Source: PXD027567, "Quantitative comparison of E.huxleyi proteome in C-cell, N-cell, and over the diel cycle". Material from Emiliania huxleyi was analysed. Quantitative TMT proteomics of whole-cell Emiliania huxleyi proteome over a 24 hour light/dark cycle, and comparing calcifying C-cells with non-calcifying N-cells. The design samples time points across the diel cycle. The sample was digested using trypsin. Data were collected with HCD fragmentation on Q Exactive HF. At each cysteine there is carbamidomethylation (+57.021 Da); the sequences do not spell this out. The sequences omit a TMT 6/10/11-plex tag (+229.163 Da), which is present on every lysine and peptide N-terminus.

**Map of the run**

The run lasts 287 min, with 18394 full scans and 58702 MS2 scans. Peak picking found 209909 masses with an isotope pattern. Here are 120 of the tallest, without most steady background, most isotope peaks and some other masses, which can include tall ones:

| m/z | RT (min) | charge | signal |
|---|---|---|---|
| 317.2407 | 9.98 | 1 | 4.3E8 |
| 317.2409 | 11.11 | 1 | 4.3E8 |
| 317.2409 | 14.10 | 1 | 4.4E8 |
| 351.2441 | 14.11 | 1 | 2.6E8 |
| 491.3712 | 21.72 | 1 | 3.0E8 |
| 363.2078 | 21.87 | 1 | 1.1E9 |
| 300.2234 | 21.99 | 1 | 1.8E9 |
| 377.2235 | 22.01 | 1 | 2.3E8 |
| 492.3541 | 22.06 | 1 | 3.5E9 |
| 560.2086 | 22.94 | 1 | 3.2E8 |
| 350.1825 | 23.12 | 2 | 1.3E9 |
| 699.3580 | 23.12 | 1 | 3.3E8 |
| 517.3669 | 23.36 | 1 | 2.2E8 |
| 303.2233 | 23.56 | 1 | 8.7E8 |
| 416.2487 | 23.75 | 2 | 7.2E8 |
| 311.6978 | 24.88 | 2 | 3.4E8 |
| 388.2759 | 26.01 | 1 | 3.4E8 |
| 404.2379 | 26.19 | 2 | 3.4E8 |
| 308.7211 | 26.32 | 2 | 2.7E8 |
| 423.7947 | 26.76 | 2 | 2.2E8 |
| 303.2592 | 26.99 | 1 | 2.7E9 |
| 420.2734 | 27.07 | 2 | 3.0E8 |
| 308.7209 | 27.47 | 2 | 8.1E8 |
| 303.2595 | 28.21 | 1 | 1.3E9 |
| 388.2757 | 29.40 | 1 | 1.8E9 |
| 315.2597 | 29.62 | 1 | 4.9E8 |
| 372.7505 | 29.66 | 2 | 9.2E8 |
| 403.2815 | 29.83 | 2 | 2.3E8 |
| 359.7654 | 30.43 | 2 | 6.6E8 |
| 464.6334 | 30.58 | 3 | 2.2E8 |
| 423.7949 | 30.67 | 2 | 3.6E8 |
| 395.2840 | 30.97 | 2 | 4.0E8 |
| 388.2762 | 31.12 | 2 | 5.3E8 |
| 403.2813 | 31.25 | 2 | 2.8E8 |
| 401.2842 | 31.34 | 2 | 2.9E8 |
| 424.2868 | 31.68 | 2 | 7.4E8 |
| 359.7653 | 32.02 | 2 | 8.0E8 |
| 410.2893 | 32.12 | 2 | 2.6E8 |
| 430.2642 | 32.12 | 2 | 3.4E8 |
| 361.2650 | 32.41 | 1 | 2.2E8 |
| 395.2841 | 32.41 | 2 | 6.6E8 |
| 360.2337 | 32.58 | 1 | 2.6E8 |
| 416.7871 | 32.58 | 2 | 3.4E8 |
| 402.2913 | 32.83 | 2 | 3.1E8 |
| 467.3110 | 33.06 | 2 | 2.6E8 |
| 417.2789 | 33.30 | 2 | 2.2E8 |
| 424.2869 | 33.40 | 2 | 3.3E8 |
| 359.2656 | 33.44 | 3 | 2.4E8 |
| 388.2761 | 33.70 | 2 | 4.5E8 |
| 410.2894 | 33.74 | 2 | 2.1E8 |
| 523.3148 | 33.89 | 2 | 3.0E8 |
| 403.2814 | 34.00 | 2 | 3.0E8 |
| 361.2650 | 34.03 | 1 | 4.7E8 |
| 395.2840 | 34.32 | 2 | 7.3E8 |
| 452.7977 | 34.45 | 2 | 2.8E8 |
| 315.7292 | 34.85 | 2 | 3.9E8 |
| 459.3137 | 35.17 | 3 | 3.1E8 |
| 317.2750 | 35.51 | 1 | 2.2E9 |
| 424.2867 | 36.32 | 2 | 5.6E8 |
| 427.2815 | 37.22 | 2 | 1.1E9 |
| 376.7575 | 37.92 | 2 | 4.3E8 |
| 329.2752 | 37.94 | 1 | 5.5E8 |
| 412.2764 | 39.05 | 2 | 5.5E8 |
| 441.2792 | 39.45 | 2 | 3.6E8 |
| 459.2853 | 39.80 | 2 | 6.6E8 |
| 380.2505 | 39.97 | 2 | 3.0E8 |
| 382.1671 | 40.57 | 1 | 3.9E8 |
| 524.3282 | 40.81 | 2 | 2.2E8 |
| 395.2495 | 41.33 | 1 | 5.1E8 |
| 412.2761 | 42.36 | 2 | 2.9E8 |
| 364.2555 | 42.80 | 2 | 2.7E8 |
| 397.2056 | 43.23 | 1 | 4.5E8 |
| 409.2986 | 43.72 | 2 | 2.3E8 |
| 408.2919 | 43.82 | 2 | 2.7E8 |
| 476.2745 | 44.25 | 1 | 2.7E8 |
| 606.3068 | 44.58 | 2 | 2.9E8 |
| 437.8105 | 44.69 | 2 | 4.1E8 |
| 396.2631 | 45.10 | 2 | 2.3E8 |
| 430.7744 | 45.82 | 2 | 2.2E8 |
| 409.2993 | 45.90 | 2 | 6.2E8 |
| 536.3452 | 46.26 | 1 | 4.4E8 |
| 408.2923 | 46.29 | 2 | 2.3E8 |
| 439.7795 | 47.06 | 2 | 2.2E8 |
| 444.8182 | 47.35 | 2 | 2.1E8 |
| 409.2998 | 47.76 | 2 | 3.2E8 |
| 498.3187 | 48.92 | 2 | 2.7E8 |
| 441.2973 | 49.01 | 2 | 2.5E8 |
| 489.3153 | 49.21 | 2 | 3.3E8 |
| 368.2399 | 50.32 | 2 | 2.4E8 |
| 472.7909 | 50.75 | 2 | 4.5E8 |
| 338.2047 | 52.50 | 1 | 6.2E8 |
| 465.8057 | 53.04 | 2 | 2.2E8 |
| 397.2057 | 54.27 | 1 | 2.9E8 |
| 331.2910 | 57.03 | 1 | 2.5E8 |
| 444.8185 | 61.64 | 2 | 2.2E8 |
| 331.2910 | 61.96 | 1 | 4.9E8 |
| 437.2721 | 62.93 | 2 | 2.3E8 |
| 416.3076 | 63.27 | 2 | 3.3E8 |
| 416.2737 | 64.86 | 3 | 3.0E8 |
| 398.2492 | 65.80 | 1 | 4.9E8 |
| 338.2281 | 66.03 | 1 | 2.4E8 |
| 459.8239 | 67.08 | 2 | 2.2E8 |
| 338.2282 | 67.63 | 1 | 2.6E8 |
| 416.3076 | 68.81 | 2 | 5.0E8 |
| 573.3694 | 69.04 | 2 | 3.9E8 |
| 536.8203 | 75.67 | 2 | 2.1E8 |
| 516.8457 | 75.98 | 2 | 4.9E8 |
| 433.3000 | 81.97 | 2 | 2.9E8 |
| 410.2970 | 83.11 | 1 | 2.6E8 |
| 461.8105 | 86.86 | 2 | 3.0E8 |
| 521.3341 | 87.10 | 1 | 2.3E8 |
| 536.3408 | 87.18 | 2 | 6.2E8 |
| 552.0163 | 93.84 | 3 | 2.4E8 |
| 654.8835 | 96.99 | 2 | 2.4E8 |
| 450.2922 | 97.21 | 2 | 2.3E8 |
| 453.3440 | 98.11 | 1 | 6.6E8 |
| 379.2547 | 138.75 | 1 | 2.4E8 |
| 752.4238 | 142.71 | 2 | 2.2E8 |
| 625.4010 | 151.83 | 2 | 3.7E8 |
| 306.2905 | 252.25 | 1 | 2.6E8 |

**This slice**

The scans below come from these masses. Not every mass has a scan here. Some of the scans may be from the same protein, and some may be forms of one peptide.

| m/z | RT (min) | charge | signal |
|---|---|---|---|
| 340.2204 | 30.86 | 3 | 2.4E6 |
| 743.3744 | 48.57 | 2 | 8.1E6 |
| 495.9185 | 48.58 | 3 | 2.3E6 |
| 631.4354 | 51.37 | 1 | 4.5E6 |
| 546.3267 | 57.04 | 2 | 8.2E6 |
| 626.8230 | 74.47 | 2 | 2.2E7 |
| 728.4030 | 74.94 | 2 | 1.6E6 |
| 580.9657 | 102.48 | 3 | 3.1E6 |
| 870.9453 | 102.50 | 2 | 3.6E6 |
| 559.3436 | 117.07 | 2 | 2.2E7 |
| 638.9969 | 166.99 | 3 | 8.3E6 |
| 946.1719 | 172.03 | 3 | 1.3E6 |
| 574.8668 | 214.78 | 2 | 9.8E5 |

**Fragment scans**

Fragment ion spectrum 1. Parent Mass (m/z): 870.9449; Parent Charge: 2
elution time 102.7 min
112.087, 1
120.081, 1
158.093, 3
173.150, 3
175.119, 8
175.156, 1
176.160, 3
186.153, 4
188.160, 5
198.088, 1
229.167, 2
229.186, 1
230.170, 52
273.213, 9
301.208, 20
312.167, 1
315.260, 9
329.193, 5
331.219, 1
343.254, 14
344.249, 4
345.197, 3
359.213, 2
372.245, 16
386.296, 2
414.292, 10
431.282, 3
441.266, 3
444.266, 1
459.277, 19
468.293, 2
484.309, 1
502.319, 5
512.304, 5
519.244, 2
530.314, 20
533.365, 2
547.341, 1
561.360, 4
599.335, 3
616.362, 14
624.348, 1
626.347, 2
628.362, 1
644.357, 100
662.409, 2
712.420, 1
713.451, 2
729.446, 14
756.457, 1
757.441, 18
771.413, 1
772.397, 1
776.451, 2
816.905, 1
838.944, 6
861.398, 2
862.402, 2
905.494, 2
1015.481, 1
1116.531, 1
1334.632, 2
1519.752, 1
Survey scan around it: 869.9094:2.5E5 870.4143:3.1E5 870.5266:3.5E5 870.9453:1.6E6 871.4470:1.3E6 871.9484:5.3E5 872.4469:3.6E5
Assignment: LAFTNEQSVEAM[+15.9949]R
Match probability: 90%
From: 30S ribosomal protein S15 (EMIHUDRAFT_429394, R1DET5)
Assignments:
* 112.087 = imm(R-NH3)
* 120.081 = imm(F)
* 158.093 = y(1)-NH3
* 175.119 = y(1)
* 230.170 = intact tag
* 315.260 = a(1)
* 329.193 = y(3)-CH4SO
* 343.254 = b(1)
* 386.296 = a(2)
* 414.292 = b(2)
* 533.365 = a(3)
* 561.360 = b(3)
* 662.409 = b(4)
* 772.397 = y(7)-CH4SO
* 776.451 = b(5)
* 838.944 = prec-CH4SO++
* 905.494 = b(6)
* 1015.481 = y(9)-CH4SO
* 1116.531 = y(10)-CH4SO
* 1334.632 = y(12)-CH4SO

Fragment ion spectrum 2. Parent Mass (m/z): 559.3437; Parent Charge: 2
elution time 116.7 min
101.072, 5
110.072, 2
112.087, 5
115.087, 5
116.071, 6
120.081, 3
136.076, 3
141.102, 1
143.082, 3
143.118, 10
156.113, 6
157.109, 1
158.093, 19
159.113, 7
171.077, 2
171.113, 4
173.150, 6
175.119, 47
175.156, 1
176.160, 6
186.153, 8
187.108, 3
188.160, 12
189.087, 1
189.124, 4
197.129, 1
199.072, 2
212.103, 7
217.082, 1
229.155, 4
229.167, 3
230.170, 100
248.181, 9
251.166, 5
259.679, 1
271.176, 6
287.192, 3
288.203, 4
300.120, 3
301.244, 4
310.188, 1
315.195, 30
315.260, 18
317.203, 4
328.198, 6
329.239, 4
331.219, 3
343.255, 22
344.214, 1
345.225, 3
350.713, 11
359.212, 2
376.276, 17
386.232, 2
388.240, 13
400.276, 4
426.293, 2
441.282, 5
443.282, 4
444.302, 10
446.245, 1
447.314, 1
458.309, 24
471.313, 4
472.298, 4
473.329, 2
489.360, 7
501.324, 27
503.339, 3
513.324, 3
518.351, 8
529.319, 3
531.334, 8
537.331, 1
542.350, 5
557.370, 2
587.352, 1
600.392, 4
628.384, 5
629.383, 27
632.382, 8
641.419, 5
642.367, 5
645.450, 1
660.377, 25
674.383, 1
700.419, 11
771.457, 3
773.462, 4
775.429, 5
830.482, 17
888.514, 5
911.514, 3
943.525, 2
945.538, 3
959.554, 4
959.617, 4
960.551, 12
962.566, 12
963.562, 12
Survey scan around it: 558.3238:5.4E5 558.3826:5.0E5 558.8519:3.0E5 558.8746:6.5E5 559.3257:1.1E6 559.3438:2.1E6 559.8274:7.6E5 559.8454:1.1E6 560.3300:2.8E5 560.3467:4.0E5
Assignment: LTSELGIR
Match probability: 99%
From: 30S ribosomal protein S15 (EMIHUDRAFT_429394, R1DET5)
Assignments:
* 112.087 = imm(R-NH3)
* 157.109 = y(1)-H2O
* 158.093 = y(1)-NH3
* 175.119 = y(1)
* 230.170 = intact tag
* 271.176 = y(2)-NH3
* 288.203 = y(2)
* 315.260 = a(1)
* 328.198 = y(3)-NH3
* 343.255 = b(1)
* 345.225 = y(3)
* 426.293 = b(2)-H2O
* 441.282 = y(4)-NH3
* 444.302 = b(2)
* 458.309 = y(4)
* 503.339 = a(3)
* 513.324 = b(3)-H2O
* 531.334 = b(3)
* 587.352 = y(5)
* 632.382 = a(4)
* 642.367 = b(4)-H2O
* 660.377 = b(4)
* 674.383 = y(6)
* 773.462 = b(5)
* 775.429 = y(7)
* 830.482 = b(6)

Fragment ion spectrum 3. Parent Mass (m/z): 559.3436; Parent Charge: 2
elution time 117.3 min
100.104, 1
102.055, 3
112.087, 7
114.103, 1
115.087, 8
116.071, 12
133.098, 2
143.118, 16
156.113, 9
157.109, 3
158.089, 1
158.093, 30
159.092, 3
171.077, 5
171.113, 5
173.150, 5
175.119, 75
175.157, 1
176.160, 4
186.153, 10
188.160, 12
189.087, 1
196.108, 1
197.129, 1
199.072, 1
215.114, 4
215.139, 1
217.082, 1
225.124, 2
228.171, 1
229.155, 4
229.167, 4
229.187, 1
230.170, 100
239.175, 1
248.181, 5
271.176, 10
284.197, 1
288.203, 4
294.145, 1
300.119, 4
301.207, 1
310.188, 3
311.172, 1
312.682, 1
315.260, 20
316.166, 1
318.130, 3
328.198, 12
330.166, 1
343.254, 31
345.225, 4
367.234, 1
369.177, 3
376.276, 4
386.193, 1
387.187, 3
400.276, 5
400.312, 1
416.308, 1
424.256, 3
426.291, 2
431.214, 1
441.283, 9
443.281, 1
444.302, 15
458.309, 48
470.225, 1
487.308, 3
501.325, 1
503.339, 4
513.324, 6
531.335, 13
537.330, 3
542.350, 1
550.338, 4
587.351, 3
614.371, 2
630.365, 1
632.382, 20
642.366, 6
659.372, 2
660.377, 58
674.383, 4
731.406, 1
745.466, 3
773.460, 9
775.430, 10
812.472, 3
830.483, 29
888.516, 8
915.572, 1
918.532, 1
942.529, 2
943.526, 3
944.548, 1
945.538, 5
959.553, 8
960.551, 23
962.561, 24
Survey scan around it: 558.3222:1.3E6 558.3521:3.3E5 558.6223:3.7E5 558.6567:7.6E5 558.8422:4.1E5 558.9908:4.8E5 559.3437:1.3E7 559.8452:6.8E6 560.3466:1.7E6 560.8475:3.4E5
The same precursor as scan 2. Shared peaks include scan 2's b(6), y(1), y(2), y(3), y(4), y(5), y(6) and y(7).
Assignment: LTSELGIR
Match probability: 99%
From: 30S ribosomal protein S15 (EMIHUDRAFT_429394, R1DET5)
Assignments:
* 102.055 = imm(E)
* 112.087 = imm(R-NH3)
* 143.118 = LG-CO internal
* 157.109 = y(1)-H2O
* 158.093 = y(1)-NH3
* 171.077 = TS-H2O internal
* 171.113 = LG internal
* 175.119 = y(1)
* 189.087 = TS internal
* 199.072 = SE-H2O internal
* 217.082 = SE internal
* 230.170 = intact tag
* 271.176 = y(2)-NH3
* 284.197 = LGI internal
* 288.203 = y(2)
* 300.119 = TSE-H2O internal
* 315.260 = a(1)
* 318.130 = TSE internal
* 328.198 = y(3)-NH3
* 330.166 = SEL internal
* 343.254 = b(1)
* 345.225 = y(3)
* 387.187 = SELG internal
* 416.308 = a(2)
* 426.291 = b(2)-H2O
* 431.214 = TSEL internal
* 441.283 = y(4)-NH3
* 444.302 = b(2)
* 458.309 = y(4)
* 503.339 = a(3)
* 513.324 = b(3)-H2O
* 531.335 = b(3)
* 550.338 = prec-H2O++
* 587.351 = y(5)
* 632.382 = a(4)
* 642.366 = b(4)-H2O
* 660.377 = b(4)
* 674.383 = y(6)
* 745.466 = a(5)
* 773.460 = b(5)
* 775.430 = y(7)
* 812.472 = b(6)-H2O
* 830.483 = b(6)

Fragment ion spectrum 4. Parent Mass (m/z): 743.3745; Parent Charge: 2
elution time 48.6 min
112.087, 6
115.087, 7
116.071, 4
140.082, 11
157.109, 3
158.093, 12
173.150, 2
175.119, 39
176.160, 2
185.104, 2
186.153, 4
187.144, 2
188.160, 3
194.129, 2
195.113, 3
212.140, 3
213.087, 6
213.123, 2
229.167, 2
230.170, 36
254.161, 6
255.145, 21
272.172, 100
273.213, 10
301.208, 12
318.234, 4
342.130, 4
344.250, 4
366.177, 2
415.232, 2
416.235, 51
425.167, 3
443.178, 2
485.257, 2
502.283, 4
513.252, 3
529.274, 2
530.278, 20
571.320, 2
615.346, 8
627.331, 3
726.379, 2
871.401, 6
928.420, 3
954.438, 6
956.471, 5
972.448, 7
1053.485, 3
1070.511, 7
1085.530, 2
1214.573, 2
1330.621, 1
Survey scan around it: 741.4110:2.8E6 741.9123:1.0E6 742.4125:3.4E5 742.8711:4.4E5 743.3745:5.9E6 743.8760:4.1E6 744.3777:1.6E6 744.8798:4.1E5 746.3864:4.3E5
Assignment: ADNPDETLEPR
Match probability: 99%
From: 30S ribosomal protein S15 (EMIHUDRAFT_429394, R1DET5)
Assignments:
* 112.087 = imm(R-NH3)
* 157.109 = y(1)-H2O
* 158.093 = y(1)-NH3
* 175.119 = y(1)
* 213.087 = PD internal
* 230.170 = intact tag
* 254.161 = y(2)-H2O
* 255.145 = y(2)-NH3
* 272.172 = y(2)
* 273.213 = a(1)
* 301.208 = b(1)
* 342.130 = PDE internal
* 416.235 = b(2)
* 443.178 = PDET internal
* 502.283 = a(3)
* 513.252 = b(3)-NH3
* 530.278 = b(3)
* 615.346 = y(5)
* 627.331 = b(4)
* 726.379 = y(6)-H2O
* 871.401 = b(6)
* 954.438 = b(7)-H2O
* 956.471 = y(8)
* 972.448 = b(7)
* 1053.485 = y(9)-NH3
* 1070.511 = y(9)
* 1085.530 = b(8)
* 1214.573 = b(9)

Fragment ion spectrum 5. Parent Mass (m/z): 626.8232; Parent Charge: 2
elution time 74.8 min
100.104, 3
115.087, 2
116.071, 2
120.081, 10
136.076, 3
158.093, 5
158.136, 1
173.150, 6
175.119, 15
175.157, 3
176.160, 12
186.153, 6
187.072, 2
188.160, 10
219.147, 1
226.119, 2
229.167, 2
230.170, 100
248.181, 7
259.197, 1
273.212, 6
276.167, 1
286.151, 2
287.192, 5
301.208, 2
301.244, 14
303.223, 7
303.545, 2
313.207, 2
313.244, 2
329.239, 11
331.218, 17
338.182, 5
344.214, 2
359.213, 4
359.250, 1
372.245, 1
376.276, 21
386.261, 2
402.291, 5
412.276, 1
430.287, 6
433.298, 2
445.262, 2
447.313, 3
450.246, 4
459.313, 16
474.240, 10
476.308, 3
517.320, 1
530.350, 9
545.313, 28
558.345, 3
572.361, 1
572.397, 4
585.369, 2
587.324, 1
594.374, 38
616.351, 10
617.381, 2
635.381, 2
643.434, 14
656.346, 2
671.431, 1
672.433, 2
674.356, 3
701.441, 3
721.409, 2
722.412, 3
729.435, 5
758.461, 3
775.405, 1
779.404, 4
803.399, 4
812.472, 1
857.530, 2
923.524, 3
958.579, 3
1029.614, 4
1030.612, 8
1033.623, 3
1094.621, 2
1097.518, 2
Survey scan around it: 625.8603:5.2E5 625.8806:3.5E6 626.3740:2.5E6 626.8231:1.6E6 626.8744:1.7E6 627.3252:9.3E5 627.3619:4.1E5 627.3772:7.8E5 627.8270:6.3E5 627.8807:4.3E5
Assignment: EDLSEFQR
Match probability: 95%
From: 30S ribosomal protein S15 (EMIHUDRAFT_429394, R1DET5)
Assignments:
* 120.081 = imm(F)
* 158.093 = y(1)-NH3
* 175.119 = y(1)
* 230.170 = intact tag
* 286.151 = y(2)-NH3
* 331.218 = a(1)
* 359.213 = b(1)
* 450.246 = y(3)
* 474.240 = b(2)
* 587.324 = b(3)
* 656.346 = b(4)-H2O
* 674.356 = b(4)
* 775.405 = a(5)
* 779.404 = y(6)
* 803.399 = b(5)

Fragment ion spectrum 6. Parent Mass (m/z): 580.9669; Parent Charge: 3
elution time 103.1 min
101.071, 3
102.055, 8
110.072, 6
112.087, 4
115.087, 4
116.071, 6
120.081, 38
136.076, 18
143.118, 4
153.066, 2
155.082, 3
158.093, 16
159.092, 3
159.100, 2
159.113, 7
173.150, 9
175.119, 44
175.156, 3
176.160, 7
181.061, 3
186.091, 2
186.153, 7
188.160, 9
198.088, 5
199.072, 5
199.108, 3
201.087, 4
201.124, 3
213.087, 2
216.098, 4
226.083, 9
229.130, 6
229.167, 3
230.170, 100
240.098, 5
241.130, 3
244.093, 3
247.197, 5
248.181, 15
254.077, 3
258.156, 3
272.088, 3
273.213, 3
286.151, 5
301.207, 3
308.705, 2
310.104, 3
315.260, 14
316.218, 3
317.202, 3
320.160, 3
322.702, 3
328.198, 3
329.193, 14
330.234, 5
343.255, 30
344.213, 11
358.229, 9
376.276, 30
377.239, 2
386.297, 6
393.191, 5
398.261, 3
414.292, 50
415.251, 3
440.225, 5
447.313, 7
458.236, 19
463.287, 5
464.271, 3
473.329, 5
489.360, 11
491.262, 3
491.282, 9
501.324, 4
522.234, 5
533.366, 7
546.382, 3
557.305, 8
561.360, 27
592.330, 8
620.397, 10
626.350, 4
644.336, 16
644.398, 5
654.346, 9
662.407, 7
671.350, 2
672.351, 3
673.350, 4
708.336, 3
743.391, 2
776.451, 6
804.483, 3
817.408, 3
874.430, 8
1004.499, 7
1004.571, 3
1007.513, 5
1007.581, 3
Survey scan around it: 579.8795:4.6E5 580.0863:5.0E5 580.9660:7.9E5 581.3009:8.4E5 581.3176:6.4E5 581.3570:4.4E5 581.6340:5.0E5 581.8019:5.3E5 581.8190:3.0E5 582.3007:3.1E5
The same neutral mass as scan 1, in a different charge state and at about the same time. Recurring here: scan 1's b(1), b(2), b(3), b(4), b(5) and y(1).
Assignment: LAFTNEQSVEAM[+15.9949]R
Match probability: 99%
From: 30S ribosomal protein S15 (EMIHUDRAFT_429394, R1DET5)
Assignments:
* 101.071 = imm(Q)
* 102.055 = imm(E)
* 112.087 = imm(R-NH3)
* 120.081 = imm(F)
* 153.066 = y(2)-NH3++
* 158.093 = y(1)-NH3
* 175.119 = y(1)
* 230.170 = intact tag
* 258.156 = y(2)-CH4SO
* 315.260 = a(1)
* 320.160 = AFT internal
* 329.193 = y(3)-CH4SO
* 343.255 = b(1)
* 386.297 = a(2)
* 393.191 = y(3)
* 414.292 = b(2)
* 458.236 = y(4)-CH4SO
* 522.234 = y(4)
* 533.366 = a(3)
* 557.305 = y(5)-CH4SO
* 561.360 = b(3)
* 644.336 = y(6)-CH4SO
* 644.398 = b(4)-H2O
* 662.407 = b(4)
* 708.336 = y(6)
* 776.451 = b(5)

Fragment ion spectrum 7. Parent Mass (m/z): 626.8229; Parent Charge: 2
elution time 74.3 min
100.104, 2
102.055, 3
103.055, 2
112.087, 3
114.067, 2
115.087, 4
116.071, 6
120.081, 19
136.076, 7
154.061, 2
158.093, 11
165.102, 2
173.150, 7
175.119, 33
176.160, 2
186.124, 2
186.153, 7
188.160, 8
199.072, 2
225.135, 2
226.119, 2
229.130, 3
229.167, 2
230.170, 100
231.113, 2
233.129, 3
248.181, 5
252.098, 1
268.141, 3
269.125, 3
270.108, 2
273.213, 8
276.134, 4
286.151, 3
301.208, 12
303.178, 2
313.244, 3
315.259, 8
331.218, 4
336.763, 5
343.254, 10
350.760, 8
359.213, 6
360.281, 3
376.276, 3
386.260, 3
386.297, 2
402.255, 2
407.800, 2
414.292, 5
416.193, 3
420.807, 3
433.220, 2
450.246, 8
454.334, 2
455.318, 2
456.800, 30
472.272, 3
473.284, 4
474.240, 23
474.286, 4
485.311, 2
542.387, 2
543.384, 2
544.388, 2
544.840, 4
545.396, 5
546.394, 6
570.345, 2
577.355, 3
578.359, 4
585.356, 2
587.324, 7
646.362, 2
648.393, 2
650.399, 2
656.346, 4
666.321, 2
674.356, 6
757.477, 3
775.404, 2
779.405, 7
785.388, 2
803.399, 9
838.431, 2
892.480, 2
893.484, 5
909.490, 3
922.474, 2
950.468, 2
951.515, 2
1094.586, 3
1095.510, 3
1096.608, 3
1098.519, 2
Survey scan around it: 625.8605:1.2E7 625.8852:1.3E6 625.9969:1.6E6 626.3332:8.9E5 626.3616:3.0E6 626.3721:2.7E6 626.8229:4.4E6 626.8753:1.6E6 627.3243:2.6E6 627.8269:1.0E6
The same precursor as scan 5. Shared peaks include scan 5's b(1), b(2), b(3), b(4), b(5), y(1), y(3) and y(6).
Assignment: EDLSEFQR
Match probability: 99%
From: 30S ribosomal protein S15 (EMIHUDRAFT_429394, R1DET5)
Assignments:
* 102.055 = imm(E)
* 112.087 = imm(R-NH3)
* 120.081 = imm(F)
* 158.093 = y(1)-NH3
* 175.119 = y(1)
* 230.170 = intact tag
* 286.151 = y(2)-NH3
* 303.178 = y(2)
* 331.218 = a(1)
* 359.213 = b(1)
* 433.220 = y(3)-NH3
* 450.246 = y(3)
* 474.240 = b(2)
* 587.324 = b(3)
* 646.362 = a(4)
* 656.346 = b(4)-H2O
* 666.321 = y(5)
* 674.356 = b(4)
* 775.404 = a(5)
* 779.405 = y(6)
* 785.388 = b(5)-H2O
* 803.399 = b(5)
* 922.474 = a(6)
* 950.468 = b(6)

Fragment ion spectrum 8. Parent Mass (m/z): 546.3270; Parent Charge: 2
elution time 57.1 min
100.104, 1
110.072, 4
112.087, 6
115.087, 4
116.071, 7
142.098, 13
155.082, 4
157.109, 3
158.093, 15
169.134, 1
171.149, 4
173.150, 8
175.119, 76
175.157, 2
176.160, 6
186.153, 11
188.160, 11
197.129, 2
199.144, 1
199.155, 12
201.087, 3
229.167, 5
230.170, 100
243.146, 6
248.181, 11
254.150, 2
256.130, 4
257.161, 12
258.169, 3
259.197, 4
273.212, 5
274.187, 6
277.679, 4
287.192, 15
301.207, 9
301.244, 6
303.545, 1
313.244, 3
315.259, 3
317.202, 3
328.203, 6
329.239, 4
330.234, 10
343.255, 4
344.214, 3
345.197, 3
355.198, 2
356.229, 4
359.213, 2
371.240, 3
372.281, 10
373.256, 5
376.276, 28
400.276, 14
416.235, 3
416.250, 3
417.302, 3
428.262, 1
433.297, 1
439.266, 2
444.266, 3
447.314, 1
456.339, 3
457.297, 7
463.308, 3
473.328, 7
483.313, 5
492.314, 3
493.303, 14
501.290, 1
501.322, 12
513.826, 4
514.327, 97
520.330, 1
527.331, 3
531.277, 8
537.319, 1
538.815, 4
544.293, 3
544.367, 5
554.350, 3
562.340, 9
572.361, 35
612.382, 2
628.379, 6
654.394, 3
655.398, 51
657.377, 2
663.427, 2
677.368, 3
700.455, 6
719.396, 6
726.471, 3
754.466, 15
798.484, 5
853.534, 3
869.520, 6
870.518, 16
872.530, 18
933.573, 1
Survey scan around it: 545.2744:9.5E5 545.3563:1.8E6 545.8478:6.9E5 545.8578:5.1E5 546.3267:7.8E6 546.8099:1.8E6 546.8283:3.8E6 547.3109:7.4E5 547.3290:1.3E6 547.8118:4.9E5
Assignment: GLTAM[+15.9949]VVR
Match probability: 95%
From: 30S ribosomal protein S15 (EMIHUDRAFT_429394, R1DET5)
Assignments:
* 112.087 = imm(R-NH3)
* 157.109 = y(1)-H2O
* 158.093 = y(1)-NH3
* 175.119 = y(1)
* 230.170 = intact tag
* 257.161 = y(2)-NH3
* 259.197 = a(1)
* 274.187 = y(2)
* 287.192 = b(1)
* 356.229 = y(3)-NH3
* 372.281 = a(2)
* 373.256 = y(3)
* 400.276 = b(2)
* 473.328 = a(3)
* 483.313 = b(3)-H2O
* 501.322 = b(3)
* 514.327 = prec-CH4SO++
* 527.331 = y(5)-CH4SO
* 537.319 = prec-H2O++
* 544.367 = a(4)
* 554.350 = b(4)-H2O
* 572.361 = b(4)
* 628.379 = y(6)-CH4SO
* 655.398 = b(5)-CH4SO
* 719.396 = b(5)
* 754.466 = b(6)-CH4SO
* 853.534 = b(7)-CH4SO

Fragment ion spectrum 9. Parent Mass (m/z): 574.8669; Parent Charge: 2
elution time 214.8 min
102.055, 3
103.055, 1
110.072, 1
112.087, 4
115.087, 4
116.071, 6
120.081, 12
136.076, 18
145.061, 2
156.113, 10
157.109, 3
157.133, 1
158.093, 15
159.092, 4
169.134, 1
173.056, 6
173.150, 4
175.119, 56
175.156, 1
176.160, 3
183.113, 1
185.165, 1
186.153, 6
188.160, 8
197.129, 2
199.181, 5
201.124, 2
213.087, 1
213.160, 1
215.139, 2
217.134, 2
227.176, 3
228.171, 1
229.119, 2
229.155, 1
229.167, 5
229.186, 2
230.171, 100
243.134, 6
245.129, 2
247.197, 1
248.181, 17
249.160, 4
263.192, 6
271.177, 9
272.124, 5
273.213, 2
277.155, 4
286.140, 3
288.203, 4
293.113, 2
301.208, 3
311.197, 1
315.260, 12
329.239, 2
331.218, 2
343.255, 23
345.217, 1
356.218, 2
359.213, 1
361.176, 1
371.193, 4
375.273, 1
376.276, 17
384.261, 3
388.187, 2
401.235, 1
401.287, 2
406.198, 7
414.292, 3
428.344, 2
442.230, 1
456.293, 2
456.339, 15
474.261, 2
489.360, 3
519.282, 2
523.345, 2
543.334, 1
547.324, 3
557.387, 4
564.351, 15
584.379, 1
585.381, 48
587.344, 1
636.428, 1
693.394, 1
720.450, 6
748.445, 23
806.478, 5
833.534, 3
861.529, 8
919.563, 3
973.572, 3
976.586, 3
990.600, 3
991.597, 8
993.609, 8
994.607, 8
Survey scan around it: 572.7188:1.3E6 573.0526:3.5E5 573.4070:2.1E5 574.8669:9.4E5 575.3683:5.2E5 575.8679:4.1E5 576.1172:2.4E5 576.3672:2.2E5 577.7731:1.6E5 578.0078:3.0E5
Assignment: LLEYLLR
Match probability: 99%
From: 30S ribosomal protein S15 (EMIHUDRAFT_429394, R1DET5)
Assignments:
* 102.055 = imm(E)
* 112.087 = imm(R-NH3)
* 136.076 = imm(Y)
* 157.109 = y(1)-H2O
* 158.093 = y(1)-NH3
* 175.119 = y(1)
* 199.181 = LL-CO internal
* 215.139 = LE-CO internal
* 227.176 = LL internal
* 230.171 = intact tag
* 243.134 = LE internal
* 249.160 = YL-CO internal
* 271.177 = y(2)-NH3
* 277.155 = YL internal
* 288.203 = y(2)
* 293.113 = EY internal
* 315.260 = a(1)
* 343.255 = b(1)
* 384.261 = y(3)-NH3
* 388.187 = LEY-H2O internal
* 401.287 = y(3)
* 406.198 = LEY internal
* 428.344 = a(2)
* 456.339 = b(2)
* 519.282 = LEYL internal
* 547.324 = y(4)-NH3
* 557.387 = a(3)
* 564.351 = y(4)
* 585.381 = b(3)
* 693.394 = y(5)
* 720.450 = a(4)
* 748.445 = b(4)
* 806.478 = y(6)
* 833.534 = a(5)
* 861.529 = b(5)

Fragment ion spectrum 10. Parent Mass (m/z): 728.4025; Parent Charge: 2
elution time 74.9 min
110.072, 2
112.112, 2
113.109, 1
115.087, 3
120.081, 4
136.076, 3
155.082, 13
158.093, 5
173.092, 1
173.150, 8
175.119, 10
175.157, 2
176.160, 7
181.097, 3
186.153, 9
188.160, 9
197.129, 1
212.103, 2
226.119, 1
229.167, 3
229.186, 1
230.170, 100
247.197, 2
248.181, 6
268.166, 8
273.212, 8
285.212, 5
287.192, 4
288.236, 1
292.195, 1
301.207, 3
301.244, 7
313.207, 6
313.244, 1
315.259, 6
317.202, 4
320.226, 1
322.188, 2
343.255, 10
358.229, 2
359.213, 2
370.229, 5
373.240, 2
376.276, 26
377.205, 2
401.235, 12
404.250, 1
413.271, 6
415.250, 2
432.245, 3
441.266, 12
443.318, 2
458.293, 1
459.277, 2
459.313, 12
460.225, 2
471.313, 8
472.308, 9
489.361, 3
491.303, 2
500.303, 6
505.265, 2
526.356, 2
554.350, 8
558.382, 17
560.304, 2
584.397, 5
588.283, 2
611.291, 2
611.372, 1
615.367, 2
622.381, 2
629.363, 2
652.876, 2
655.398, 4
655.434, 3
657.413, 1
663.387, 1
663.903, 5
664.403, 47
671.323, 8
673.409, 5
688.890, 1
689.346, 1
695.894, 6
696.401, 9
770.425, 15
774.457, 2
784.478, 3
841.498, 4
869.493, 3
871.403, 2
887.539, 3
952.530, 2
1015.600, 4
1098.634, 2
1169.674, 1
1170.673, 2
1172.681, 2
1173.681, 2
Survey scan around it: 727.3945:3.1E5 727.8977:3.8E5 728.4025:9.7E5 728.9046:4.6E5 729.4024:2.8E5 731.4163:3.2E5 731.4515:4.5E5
Assignment: LQLAEPGGGGGGGR via the M+1 peak
Match probability: 70%
From: Mitochondrial carrier protein (EHUX00137_LOCUS32453, A0A6U8KEQ0), if the peptide is right
Assignments:
* 158.093 = y(1)-NH3
* 175.119 = y(1)
* 230.170 = intact tag
* 315.259 = a(1)
* 343.255 = b(1)
* 443.318 = a(2)
* 460.225 = y(6)
* 471.313 = b(2)
* 584.397 = b(3)
* 655.434 = b(4)
* 671.323 = y(9)
* 784.478 = b(5)
* 871.403 = y(11)

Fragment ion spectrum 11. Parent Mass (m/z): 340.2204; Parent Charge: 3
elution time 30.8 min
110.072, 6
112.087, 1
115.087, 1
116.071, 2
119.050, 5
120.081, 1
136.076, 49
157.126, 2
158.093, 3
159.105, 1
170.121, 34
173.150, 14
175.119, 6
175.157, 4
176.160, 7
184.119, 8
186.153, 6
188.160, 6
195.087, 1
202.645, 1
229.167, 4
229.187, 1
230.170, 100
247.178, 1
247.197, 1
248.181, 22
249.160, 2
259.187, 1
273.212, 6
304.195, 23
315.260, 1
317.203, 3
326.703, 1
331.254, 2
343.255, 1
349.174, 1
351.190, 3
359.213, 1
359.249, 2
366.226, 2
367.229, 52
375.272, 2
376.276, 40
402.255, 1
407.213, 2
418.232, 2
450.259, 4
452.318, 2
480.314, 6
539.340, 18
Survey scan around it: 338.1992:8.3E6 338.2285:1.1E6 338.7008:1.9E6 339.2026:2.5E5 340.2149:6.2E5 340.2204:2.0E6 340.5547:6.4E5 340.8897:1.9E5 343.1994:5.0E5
Assignment: no peptide assigned

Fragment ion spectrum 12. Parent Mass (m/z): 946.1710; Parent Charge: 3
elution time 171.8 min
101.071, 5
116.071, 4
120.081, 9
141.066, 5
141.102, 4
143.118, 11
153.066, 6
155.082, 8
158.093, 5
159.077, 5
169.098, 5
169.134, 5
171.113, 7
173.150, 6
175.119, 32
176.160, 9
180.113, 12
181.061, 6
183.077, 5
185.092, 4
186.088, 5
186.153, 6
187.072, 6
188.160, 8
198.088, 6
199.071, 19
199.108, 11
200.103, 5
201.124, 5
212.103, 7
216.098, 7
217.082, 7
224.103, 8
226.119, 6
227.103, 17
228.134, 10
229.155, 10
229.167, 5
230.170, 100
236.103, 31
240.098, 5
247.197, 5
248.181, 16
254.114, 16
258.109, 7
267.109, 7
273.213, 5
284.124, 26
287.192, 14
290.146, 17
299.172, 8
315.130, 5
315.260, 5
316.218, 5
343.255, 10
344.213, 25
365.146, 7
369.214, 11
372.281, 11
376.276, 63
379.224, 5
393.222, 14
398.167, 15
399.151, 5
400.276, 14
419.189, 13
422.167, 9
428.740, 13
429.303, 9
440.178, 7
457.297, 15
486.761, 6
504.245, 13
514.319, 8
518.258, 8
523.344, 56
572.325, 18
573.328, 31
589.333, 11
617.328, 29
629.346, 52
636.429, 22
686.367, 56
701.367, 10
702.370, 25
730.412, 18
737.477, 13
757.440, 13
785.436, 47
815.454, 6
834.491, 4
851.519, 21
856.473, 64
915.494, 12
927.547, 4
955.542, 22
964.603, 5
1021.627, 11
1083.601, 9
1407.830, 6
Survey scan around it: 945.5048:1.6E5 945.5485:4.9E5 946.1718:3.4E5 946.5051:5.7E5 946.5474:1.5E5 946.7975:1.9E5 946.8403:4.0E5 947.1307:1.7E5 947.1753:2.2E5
Assignment: unknown

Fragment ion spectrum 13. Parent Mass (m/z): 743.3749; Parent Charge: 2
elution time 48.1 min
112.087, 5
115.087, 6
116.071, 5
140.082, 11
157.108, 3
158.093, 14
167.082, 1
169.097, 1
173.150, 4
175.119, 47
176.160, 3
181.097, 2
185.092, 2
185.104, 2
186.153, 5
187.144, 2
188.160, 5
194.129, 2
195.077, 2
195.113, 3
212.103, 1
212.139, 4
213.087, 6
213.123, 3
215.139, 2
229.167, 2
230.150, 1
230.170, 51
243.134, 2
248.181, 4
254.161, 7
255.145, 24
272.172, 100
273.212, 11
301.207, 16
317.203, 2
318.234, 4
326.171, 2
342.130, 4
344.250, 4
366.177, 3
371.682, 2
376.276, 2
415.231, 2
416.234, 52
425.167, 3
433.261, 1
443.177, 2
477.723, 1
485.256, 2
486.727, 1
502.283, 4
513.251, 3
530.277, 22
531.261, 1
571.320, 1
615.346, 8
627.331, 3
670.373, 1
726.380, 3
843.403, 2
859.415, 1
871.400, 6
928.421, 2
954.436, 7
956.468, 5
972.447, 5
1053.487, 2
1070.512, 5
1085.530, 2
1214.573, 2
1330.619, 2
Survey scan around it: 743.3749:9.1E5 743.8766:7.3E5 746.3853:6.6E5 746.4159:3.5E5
Same precursor as scan 4. Shared peaks include that scan's b(7), b(8), b(9), y(1), y(2), y(5), y(8) and y(9).
Assignment: ADNPDETLEPR
Match probability: 99%
From: 30S ribosomal protein S15 (EMIHUDRAFT_429394, R1DET5)
Assignments:
* 112.087 = imm(R-NH3)
* 157.108 = y(1)-H2O
* 158.093 = y(1)-NH3
* 175.119 = y(1)
* 185.092 = PD-CO internal
* 187.144 = TL-CO internal
* 212.103 = NP internal
* 213.087 = PD internal
* 215.139 = TL internal
* 230.170 = intact tag
* 243.134 = LE internal
* 254.161 = y(2)-H2O
* 255.145 = y(2)-NH3
* 272.172 = y(2)
* 273.212 = a(1)
* 301.207 = b(1)
* 342.130 = PDE internal
* 416.234 = b(2)
* 443.177 = PDET internal
* 502.283 = a(3)
* 513.251 = b(3)-NH3
* 530.277 = b(3)
* 615.346 = y(5)
* 627.331 = b(4)
* 726.380 = y(6)-H2O
* 843.403 = a(6)
* 859.415 = y(7)
* 871.400 = b(6)
* 954.436 = b(7)-H2O
* 956.468 = y(8)
* 972.447 = b(7)
* 1053.487 = y(9)-NH3
* 1070.512 = y(9)
* 1085.530 = b(8)
* 1214.573 = b(9)

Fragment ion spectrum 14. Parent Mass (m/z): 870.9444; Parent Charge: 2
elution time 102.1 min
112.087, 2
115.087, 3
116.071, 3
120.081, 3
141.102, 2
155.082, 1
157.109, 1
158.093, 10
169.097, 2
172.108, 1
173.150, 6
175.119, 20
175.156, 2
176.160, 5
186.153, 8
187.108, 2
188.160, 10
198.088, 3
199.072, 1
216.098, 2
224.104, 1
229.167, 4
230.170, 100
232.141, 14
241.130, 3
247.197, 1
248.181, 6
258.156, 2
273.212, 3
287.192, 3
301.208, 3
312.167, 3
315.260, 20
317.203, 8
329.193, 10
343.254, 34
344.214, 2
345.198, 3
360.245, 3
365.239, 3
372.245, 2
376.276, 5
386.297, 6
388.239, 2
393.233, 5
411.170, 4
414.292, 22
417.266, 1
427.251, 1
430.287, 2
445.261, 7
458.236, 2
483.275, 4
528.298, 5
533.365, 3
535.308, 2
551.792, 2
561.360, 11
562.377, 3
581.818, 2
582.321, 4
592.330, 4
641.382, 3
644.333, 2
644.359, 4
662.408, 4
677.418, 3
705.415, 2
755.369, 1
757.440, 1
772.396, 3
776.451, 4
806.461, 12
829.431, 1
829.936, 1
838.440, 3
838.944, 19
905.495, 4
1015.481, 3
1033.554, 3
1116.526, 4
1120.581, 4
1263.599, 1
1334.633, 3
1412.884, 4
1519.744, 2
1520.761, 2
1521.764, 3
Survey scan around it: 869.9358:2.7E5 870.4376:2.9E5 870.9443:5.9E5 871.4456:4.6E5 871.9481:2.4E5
The same precursor as scan 1. The peaks in common include scan 1's b(1), b(2), b(3), b(4), b(5), b(6) and y(1).
Assignment: LAFTNEQSVEAM[+15.9949]R
Match probability: 99%
From: 30S ribosomal protein S15 (EMIHUDRAFT_429394, R1DET5)
Assignments:
* 112.087 = imm(R-NH3)
* 120.081 = imm(F)
* 157.109 = y(1)-H2O
* 158.093 = y(1)-NH3
* 175.119 = y(1)
* 230.170 = intact tag
* 258.156 = y(2)-CH4SO
* 315.260 = a(1)
* 329.193 = y(3)-CH4SO
* 343.254 = b(1)
* 386.297 = a(2)
* 414.292 = b(2)
* 458.236 = y(4)-CH4SO
* 533.365 = a(3)
* 561.360 = b(3)
* 644.333 = y(6)-CH4SO
* 662.408 = b(4)
* 772.396 = y(7)-CH4SO
* 776.451 = b(5)
* 838.944 = prec-CH4SO++
* 905.495 = b(6)
* 1015.481 = y(9)-CH4SO
* 1033.554 = b(7)
* 1116.526 = y(10)-CH4SO
* 1120.581 = b(8)
* 1263.599 = y(11)-CH4SO
* 1334.633 = y(12)-CH4SO

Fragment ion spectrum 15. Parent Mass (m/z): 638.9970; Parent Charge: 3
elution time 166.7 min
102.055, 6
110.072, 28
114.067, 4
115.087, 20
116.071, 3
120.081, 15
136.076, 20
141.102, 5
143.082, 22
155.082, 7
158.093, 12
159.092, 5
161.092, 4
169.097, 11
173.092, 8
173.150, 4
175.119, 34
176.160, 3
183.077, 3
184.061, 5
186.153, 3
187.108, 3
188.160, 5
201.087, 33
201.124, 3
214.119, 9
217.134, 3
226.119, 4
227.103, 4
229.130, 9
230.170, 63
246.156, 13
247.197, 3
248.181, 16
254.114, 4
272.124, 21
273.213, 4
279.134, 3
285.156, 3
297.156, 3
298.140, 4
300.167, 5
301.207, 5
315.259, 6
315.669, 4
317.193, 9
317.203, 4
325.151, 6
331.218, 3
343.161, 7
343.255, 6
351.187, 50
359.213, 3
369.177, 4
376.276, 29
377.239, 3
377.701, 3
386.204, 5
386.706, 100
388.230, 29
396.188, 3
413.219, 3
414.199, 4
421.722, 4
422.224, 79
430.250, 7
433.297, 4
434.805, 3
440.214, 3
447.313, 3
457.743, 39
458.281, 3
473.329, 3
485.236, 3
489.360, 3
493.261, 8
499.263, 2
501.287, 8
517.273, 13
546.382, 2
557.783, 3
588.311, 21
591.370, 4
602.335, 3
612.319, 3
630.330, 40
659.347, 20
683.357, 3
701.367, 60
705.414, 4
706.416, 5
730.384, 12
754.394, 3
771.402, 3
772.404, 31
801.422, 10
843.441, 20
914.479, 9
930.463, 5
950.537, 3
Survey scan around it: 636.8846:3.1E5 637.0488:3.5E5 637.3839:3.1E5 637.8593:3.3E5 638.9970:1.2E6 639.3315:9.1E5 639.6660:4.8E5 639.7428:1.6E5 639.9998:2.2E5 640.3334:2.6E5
Assignment: none found

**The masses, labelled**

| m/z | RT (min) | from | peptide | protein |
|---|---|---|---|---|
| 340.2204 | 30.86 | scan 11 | unassigned | - |
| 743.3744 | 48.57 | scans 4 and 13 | ADNPDETLEPR | 30S ribosomal protein S15 (R1DET5) |
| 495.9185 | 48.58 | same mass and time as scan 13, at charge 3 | ADNPDETLEPR | 30S ribosomal protein S15 (R1DET5) |
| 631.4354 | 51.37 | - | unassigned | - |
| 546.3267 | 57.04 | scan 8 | GLTAM[+15.9949]VVR | 30S ribosomal protein S15 (R1DET5) |
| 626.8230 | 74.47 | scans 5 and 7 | EDLSEFQR | 30S ribosomal protein S15 (R1DET5) |
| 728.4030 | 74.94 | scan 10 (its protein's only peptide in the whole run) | LQLAEPGGGGGGGR via the M+1 peak (uncertain) | Mitochondrial carrier protein (A0A6U8KEQ0), if the peptide is right (rests on one peptide) |
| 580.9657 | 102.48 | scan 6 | LAFTNEQSVEAM[+15.9949]R | 30S ribosomal protein S15 (R1DET5) |
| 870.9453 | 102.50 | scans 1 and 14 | LAFTNEQSVEAM[+15.9949]R | 30S ribosomal protein S15 (R1DET5) |
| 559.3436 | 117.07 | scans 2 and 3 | LTSELGIR | 30S ribosomal protein S15 (R1DET5) |
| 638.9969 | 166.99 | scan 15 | unassigned | - |
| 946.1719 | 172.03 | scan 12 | unassigned | - |
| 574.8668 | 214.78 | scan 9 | LLEYLLR | 30S ribosomal protein S15 (R1DET5) |

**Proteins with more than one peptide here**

- Scans 1, 2, 3, 4, 5, 6, 7, 8, 9, 13 and 14: 6 peptides of 30S ribosomal protein S15 (EMIHUDRAFT_429394, R1DET5). These scans cover residues 87-110, 153-160 and 164-186 of its 203 residues.